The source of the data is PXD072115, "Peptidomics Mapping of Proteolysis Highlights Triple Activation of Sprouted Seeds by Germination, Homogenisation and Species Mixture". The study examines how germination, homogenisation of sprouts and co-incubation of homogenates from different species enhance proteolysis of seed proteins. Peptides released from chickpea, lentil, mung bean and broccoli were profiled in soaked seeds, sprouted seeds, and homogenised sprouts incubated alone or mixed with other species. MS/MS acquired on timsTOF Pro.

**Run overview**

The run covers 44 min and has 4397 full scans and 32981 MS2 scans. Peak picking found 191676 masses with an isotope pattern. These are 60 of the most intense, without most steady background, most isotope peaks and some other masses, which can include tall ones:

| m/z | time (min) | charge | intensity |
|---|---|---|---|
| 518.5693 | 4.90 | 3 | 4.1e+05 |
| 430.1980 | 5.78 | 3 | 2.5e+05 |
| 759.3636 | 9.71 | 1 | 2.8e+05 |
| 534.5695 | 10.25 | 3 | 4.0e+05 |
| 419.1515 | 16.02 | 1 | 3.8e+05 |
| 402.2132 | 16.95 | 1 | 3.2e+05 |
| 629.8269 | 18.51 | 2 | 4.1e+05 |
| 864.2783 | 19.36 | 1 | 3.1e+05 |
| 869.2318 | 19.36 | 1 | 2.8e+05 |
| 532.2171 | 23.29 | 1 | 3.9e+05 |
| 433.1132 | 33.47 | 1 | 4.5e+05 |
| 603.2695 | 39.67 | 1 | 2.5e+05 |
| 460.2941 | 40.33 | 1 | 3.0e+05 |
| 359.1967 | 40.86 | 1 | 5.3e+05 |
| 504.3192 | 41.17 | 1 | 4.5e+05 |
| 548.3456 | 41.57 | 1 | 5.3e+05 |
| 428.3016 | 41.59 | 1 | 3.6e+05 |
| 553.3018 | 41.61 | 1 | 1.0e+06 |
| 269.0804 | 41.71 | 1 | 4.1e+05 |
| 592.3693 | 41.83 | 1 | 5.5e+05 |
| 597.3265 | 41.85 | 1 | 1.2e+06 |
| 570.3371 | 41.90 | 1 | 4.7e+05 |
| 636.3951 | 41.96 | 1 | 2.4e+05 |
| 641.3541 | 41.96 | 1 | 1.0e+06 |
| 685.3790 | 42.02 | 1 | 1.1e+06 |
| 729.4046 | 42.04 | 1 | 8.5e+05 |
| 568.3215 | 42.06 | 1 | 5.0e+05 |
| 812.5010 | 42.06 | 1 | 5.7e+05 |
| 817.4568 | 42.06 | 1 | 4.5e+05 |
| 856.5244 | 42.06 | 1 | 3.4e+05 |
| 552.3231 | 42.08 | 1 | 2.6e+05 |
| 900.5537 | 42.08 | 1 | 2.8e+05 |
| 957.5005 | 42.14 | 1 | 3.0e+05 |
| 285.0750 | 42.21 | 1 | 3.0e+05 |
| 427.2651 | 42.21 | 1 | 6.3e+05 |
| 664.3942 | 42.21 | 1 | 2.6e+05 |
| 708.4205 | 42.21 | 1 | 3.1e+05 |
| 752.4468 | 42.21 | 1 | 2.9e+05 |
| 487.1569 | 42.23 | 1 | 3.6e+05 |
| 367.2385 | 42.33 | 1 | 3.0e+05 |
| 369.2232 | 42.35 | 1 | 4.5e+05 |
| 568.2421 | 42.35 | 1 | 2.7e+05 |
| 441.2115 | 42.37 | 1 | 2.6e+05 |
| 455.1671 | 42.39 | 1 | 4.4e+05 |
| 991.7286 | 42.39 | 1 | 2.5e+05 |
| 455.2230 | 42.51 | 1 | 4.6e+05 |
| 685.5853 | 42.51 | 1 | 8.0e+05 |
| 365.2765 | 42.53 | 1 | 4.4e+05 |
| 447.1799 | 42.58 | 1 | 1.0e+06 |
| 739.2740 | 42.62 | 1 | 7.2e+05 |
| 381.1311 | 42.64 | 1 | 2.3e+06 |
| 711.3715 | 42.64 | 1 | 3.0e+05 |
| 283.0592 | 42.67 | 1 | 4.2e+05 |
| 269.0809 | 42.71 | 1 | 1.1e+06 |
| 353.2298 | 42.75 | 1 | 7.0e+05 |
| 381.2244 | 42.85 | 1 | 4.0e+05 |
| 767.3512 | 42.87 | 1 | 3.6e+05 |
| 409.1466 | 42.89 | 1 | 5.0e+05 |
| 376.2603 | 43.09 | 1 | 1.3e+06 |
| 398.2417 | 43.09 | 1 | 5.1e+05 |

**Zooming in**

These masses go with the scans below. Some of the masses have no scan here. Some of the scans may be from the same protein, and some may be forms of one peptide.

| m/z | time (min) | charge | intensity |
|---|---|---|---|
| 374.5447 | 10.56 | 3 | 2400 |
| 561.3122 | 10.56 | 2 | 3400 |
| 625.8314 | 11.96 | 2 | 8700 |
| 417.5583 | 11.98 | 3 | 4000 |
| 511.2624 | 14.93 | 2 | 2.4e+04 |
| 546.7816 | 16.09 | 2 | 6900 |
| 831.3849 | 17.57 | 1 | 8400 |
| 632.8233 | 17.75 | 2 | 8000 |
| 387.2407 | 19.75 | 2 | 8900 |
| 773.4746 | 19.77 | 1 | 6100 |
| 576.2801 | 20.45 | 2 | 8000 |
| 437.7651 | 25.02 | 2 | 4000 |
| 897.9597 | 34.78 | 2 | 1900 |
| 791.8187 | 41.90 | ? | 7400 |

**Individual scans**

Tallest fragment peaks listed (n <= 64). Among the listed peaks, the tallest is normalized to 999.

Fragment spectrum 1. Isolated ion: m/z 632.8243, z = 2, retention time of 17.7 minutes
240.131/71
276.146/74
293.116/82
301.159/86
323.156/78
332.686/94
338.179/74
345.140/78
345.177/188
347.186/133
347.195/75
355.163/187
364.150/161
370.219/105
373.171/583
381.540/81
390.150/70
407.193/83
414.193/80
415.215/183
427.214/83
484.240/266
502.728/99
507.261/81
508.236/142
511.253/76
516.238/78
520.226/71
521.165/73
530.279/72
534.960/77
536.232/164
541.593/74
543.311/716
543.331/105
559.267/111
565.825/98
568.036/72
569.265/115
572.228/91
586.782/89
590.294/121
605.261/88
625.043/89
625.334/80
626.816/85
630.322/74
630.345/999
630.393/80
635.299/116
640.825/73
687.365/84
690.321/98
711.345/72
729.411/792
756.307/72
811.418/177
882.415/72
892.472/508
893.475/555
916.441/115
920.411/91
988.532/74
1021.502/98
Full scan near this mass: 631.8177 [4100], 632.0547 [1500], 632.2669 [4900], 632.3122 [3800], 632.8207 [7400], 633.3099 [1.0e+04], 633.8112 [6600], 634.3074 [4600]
Sequence: TAAEYVSPVAEK (99%)
From: Seed biotin-containing protein SBP65 (LOC101504303, A0A1S2XET4)
Peak assignments: 347.195 y3; 543.311 y5; 630.345 y6; 729.411 y7; 892.472 y8; 1021.502 y9; 373.171 b4; 536.232 b5; 635.299 b6; 355.163 b4-18; 345.177 a4; 508.236 a5; 364.150 int. AEY; 893.475 y8 iso1

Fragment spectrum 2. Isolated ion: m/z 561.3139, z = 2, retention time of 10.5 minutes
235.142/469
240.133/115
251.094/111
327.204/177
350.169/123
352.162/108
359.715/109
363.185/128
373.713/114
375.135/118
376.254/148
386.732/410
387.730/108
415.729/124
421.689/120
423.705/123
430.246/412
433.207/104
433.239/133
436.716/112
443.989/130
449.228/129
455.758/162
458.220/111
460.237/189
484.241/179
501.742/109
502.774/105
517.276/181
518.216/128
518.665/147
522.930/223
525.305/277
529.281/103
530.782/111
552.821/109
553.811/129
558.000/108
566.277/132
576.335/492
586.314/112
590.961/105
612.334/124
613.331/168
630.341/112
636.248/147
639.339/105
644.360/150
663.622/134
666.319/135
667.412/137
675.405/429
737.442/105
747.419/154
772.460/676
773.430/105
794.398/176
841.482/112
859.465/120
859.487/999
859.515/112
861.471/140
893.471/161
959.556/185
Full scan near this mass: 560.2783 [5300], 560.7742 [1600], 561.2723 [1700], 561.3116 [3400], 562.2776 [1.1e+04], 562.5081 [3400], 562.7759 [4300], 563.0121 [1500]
Sequence: YVSPVAEKTK (99%)
From: Seed biotin-containing protein SBP65 (LOC101504303, A0A1S2XET4)
Peak assignments: 376.254 y3; 576.335 y5; 675.405 y6; 772.460 y7; 386.732 y7(2+); 859.487 y8; 430.246 y8(2+); 350.169 b3; 841.482 y8-18; 235.142 a2; 525.305 int. PVAEK

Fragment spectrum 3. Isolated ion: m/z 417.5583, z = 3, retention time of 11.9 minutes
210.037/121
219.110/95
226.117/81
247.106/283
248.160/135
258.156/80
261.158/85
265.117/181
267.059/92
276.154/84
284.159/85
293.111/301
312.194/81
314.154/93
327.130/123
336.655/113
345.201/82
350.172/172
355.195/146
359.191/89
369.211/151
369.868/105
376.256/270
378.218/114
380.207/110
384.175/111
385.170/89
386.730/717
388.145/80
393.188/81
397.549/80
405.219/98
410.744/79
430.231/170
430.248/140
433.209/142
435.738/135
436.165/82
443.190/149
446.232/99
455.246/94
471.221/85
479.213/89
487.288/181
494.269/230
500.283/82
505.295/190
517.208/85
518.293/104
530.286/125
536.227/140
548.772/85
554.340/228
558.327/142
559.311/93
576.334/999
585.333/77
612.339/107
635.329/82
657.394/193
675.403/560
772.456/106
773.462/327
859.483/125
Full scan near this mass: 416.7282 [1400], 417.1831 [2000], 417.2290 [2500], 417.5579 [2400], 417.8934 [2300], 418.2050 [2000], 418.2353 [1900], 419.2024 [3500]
Relative to scan 2, the neutral mass is about 129.04 Da heavier. Shared peaks include scan 2's y3, y5, y6, y7, y7(2+), y8 and y8(2+). Moved by the same mass: that scan's b3 to 479.213 (b4 here).
Sequence: EYVSPVAEKTK (99%)
From: Seed biotin-containing protein SBP65 (LOC101504303, A0A1S2XET4)
Peak assignments: 248.160 y2; 376.256 y3; 505.295 y4; 576.334 y5; 675.403 y6; 772.456 y7; 386.730 y7(2+); 859.483 y8; 430.248 y8(2+); 293.111 b2; 479.213 b4; 487.288 y4-18; 558.327 y5-18; 559.311 y5-17; 657.394 y6-18; 378.218 y7-17(2+); 265.117 a2; 284.159 int. VSP; 350.172 int. YVS; 355.195 int. SPVA; 359.191 int. EKT; 430.231 int. AEKT

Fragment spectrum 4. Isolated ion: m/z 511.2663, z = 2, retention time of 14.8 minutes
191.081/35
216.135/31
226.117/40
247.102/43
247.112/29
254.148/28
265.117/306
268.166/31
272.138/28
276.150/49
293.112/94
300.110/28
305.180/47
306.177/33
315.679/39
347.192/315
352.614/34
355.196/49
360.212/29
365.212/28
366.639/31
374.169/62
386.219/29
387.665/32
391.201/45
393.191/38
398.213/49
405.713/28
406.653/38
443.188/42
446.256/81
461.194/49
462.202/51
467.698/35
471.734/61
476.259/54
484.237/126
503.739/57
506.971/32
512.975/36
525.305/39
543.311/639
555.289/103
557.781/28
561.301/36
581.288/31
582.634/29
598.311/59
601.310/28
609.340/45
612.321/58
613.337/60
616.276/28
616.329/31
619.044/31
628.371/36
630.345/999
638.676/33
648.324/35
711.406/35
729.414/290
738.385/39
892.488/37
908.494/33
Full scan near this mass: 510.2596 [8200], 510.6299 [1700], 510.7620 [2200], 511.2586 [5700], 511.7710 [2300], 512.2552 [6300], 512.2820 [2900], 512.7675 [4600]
Against scan 3, this peptide measures about 229.14 Da lighter. Shared peaks include scan 3's b2. Shifted by that mass, divided by the ion's charge: scan 3's y5 to 347.192 (y3 here), y6 to 446.256 (y4 here), y7 to 543.311 (y5 here), y8 to 630.345 (y6 here), y8(2+) to 315.679 (y6(2+) here).
Sequence: EYVSPVAEK (99%)
From: Seed biotin-containing protein SBP65 (LOC101504303, A0A1S2XET4)
Peak assignments: 347.192 y3; 446.256 y4; 543.311 y5; 630.345 y6; 315.679 y6(2+); 729.414 y7; 365.212 y7(2+); 892.488 y8; 293.112 b2; 525.305 y5-18; 711.406 y7-18; 374.169 b3-18; 461.194 b4-18; 265.117 a2; 268.166 int. PVA; 355.196 int. SPVA

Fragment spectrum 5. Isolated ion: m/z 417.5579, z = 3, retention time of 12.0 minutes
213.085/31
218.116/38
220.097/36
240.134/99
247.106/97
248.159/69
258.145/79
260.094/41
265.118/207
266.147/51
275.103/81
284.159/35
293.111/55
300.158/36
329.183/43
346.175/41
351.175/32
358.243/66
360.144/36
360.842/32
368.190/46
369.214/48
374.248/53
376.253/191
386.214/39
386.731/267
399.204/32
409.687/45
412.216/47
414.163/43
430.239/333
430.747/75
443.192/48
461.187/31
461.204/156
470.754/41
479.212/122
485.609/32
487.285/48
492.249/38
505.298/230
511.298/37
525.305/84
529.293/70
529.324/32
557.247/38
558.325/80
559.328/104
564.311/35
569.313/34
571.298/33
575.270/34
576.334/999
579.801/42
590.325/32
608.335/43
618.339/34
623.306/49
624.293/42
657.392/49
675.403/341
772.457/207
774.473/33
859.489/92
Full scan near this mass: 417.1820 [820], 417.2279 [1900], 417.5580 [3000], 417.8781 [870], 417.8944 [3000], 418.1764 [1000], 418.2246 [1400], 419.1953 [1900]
Same precursor as scan 3 and at about the same time. Recurring here: scan 3's y2, y3, y4, y5, y6, y7, y7(2+) and y8.
Sequence: EYVSPVAEKTK (99%)
From: Seed biotin-containing protein SBP65 (LOC101504303, A0A1S2XET4)
Peak assignments: 248.159 y2; 376.253 y3; 505.298 y4; 576.334 y5; 675.403 y6; 772.457 y7; 386.731 y7(2+); 859.489 y8; 293.111 b2; 479.212 b4; 358.243 y3-18; 487.285 y4-18; 558.325 y5-18; 657.392 y6-18; 275.103 b2-18; 461.204 b4-18; 265.118 a2; 240.134 int. EK-18; 258.145 int. EK; 266.147 int. VSP-18; 284.159 int. VSP; 329.183 int. AEK; 525.305 int. PVAEK

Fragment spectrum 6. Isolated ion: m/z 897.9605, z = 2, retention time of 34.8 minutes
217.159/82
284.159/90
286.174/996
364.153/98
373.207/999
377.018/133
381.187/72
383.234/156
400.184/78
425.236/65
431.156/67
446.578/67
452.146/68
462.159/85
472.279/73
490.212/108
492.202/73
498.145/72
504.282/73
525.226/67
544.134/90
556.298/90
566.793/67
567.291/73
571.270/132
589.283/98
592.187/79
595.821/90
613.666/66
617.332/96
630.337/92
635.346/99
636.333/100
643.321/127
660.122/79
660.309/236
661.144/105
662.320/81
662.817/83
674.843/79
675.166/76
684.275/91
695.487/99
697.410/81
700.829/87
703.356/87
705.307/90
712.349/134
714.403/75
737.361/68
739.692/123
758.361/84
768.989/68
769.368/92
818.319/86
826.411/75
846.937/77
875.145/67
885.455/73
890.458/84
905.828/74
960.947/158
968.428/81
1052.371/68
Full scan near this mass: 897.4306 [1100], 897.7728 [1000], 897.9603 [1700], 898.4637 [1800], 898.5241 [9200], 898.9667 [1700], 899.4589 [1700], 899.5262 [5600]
Sequence: DTVSSVAKTAAEYVSPVA (90%)
From: Seed biotin-containing protein SBP65 (LOC101504303, A0A1S2XET4)
Peak assignments: 286.174 y3; 373.207 y4; 472.279 y5; 635.346 y6; 490.212 b5; 589.283 b6; 660.309 b7; 662.320 b13(2+); 617.332 y6-18; 571.270 b6-18; 703.356 b14-17(2+); 284.159 int. VSP; 662.817 b13(2+) iso1

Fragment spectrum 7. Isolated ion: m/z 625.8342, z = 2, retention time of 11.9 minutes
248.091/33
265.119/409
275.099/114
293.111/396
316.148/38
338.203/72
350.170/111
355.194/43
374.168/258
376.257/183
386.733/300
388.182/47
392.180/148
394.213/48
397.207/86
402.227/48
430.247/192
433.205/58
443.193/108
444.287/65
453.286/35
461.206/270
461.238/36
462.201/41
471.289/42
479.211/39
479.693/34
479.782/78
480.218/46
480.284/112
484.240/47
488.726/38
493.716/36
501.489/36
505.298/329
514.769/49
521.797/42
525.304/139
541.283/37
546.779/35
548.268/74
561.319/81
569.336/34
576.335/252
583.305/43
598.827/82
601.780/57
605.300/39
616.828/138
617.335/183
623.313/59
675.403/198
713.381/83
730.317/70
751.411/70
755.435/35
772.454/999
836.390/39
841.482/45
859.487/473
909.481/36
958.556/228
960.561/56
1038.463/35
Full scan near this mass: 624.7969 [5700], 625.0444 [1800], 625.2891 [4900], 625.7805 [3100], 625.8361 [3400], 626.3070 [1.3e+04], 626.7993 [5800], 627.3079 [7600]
The same neutral mass as scan 3, in a different charge state and at about the same time. The peaks in common include scan 3's y3, y4, y5, y6, y7, y7(2+), y8 and y8(2+).
Sequence: EYVSPVAEKTK (99%)
From: Seed biotin-containing protein SBP65 (LOC101504303, A0A1S2XET4)
Peak assignments: 376.257 y3; 505.298 y4; 576.335 y5; 675.403 y6; 338.203 y6(2+); 772.454 y7; 386.733 y7(2+); 859.487 y8; 430.247 y8(2+); 958.556 y9; 479.782 y9(2+); 561.319 y10(2+); 293.111 b2; 392.180 b3; 479.211 b4; 755.435 y7-17; 841.482 y8-18; 275.099 b2-18; 374.168 b3-18; 461.206 b4-18; 265.119 a2; 616.828 precursor-18(2+); 350.170 int. YVS; 397.207 int. PVAE; 525.304 int. PVAEK; 617.335 precursor-18(2+) iso1

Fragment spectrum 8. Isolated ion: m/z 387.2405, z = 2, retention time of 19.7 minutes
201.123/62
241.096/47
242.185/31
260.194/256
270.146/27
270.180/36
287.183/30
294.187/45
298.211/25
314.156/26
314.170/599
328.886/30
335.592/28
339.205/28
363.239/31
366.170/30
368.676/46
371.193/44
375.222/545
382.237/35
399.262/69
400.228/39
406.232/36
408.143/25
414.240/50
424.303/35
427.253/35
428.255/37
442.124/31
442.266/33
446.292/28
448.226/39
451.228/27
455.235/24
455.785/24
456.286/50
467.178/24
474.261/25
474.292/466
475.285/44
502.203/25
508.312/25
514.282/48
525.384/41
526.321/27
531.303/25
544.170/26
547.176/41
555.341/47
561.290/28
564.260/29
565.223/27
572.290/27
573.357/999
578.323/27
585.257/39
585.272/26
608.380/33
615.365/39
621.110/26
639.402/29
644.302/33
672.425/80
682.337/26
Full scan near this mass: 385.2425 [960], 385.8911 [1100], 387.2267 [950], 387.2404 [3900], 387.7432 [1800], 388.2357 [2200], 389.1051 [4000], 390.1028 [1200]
Sequence: TVVVDLK (99%)
From: Seed biotin-containing protein SBP65 (LOC101504303, A0A1S2XET4)
Peak assignments: 260.194 y2; 375.222 y3; 474.292 y4; 573.357 y5; 287.183 y5(2+); 672.425 y6; 201.123 b2; 399.262 b4; 514.282 b5; 242.185 y2-18; 456.286 y4-18; 555.341 y5-18; 298.211 int. VVV; 314.170 int. VVD; 427.253 int. VVDL

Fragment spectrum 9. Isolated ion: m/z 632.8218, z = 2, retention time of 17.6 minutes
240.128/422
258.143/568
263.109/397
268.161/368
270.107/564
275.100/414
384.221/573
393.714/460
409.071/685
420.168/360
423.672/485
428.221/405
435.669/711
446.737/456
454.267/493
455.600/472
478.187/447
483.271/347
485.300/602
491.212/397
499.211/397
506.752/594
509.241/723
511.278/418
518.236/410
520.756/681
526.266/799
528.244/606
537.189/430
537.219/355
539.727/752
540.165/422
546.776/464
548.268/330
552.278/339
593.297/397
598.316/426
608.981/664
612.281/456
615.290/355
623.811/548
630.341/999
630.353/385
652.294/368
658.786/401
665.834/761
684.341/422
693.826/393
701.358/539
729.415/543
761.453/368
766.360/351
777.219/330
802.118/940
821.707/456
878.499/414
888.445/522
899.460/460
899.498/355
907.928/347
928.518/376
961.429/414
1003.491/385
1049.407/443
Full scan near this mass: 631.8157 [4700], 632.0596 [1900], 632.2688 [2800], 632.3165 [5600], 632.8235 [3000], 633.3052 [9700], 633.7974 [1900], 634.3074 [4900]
Sequence: TAAEYVSPVAEK (50%)
From: Seed biotin-containing protein SBP65 (LOC101504303, A0A1S2XET4), if the peptide is right
Peak assignments: 630.341 y6; 729.415 y7; 446.737 y8(2+); 546.776 y10(2+); 258.143 y2-18; 1003.491 y9-18; 623.811 precursor-18(2+)

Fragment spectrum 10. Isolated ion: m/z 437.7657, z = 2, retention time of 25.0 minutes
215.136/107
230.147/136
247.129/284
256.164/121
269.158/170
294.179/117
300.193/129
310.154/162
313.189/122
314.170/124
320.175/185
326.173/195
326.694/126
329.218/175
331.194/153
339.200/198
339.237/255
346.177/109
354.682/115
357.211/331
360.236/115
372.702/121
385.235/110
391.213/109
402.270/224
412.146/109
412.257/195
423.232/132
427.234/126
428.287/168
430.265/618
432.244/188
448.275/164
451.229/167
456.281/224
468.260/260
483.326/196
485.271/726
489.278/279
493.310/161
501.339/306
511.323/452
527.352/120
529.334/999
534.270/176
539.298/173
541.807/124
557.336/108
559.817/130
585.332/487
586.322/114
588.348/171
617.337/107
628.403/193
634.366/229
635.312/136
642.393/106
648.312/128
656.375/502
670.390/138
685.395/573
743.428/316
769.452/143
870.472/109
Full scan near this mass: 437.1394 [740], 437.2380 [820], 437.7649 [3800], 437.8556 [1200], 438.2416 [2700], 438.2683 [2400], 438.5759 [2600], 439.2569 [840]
Sequence: TKTVVVDL (99%)
From: Seed biotin-containing protein SBP65 (LOC101504303, A0A1S2XET4)
Peak assignments: 247.129 y2; 230.147 b2; 331.194 b3; 430.265 b4; 529.334 b5; 628.403 b6; 743.428 b7; 313.189 b3-18; 314.170 b3-17; 412.257 b4-18; 511.323 b5-18; 256.164 b5-18(2+); 402.270 a4; 501.339 a5; 300.193 int. TVV; 329.218 int. KTV; 428.287 int. KTVV

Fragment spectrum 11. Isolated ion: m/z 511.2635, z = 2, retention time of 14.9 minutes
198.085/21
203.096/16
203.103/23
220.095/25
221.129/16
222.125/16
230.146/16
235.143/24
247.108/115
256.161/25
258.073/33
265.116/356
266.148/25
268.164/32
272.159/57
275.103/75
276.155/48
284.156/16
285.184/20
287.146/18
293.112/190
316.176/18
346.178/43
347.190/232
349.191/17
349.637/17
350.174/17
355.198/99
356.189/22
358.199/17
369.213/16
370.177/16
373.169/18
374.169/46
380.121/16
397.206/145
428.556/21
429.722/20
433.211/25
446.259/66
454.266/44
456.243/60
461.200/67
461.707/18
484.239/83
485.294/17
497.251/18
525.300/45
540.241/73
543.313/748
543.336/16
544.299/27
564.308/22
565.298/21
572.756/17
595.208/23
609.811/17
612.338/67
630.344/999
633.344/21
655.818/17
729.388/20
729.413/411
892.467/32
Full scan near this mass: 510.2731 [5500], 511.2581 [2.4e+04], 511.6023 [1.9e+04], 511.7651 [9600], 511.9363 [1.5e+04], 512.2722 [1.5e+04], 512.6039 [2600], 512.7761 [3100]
Same precursor as scan 4 and at about the same time. The peaks in common include scan 4's b2, y3, y4, y5, y6 and y7.
Sequence: EYVSPVAEK (99%)
From: Seed biotin-containing protein SBP65 (LOC101504303, A0A1S2XET4)
Peak assignments: 276.155 y2; 347.190 y3; 446.259 y4; 543.313 y5; 272.159 y5(2+); 630.344 y6; 729.413 y7; 892.467 y8; 293.112 b2; 525.300 y5-18; 612.338 y6-18; 275.103 b2-18; 374.169 b3-18; 461.200 b4-18; 265.116 a2; 268.164 int. PVA; 355.198 int. SPVA; 397.206 int. PVAE

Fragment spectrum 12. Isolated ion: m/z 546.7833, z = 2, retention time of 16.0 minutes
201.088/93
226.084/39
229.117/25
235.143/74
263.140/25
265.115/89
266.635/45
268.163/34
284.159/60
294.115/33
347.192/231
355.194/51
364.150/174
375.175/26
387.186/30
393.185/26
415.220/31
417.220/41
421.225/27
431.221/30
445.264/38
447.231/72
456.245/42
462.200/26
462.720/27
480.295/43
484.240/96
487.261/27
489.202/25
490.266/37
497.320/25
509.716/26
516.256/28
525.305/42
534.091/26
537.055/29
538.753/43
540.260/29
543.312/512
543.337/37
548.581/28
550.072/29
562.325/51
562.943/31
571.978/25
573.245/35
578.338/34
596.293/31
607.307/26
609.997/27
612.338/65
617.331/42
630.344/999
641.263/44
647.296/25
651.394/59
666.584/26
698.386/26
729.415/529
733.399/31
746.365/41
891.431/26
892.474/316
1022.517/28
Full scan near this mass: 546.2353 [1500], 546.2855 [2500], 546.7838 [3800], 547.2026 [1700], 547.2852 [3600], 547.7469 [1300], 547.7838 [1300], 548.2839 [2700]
Relative to scan 4, this peptide measures about 71.03 Da heavier. Recurring here: that scan's y3, y5, y6, y7 and y8. Moved by the same mass: scan 4's b2 to 364.150 (b3 here).
Sequence: AEYVSPVAEK (99%)
From: Seed biotin-containing protein SBP65 (LOC101504303, A0A1S2XET4)
Peak assignments: 347.192 y3; 543.312 y5; 630.344 y6; 729.415 y7; 892.474 y8; 201.088 b2; 364.150 b3; 647.296 b6; 746.365 b7; 525.305 y5-18; 612.338 y6-18; 235.143 int. YV-28; 263.140 int. YV; 268.163 int. PVA; 284.159 int. VSP; 355.194 int. SPVA

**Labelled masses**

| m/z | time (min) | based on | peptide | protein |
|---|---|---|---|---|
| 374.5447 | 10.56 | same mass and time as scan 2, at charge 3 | YVSPVAEKTK | Seed biotin-containing protein SBP65 (A0A1S2XET4) |
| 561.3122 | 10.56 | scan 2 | YVSPVAEKTK | Seed biotin-containing protein SBP65 (A0A1S2XET4) |
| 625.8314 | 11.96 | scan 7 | EYVSPVAEKTK | Seed biotin-containing protein SBP65 (A0A1S2XET4) |
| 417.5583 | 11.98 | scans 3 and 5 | EYVSPVAEKTK | Seed biotin-containing protein SBP65 (A0A1S2XET4) |
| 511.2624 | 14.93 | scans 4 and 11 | EYVSPVAEK | Seed biotin-containing protein SBP65 (A0A1S2XET4) |
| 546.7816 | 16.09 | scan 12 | AEYVSPVAEK | Seed biotin-containing protein SBP65 (A0A1S2XET4) |
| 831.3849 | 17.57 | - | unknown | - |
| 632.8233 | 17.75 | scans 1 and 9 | TAAEYVSPVAEK | Seed biotin-containing protein SBP65 (A0A1S2XET4) |
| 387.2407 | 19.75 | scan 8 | TVVVDLK | Seed biotin-containing protein SBP65 (A0A1S2XET4) |
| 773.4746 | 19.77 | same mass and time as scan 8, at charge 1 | TVVVDLK | Seed biotin-containing protein SBP65 (A0A1S2XET4) |
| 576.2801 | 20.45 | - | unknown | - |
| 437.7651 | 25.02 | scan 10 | TKTVVVDL | Seed biotin-containing protein SBP65 (A0A1S2XET4) |
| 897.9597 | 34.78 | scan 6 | DTVSSVAKTAAEYVSPVA | Seed biotin-containing protein SBP65 (A0A1S2XET4) |
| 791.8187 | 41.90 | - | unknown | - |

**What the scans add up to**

- Scans 1, 2, 3, 4, 5, 6, 7, 8, 10, 11 and 12: 8 peptides of Seed biotin-containing protein SBP65 (LOC101504303, A0A1S2XET4). These scans cover residues 331-359 of its 667 residues. Scan 9 may belong here too.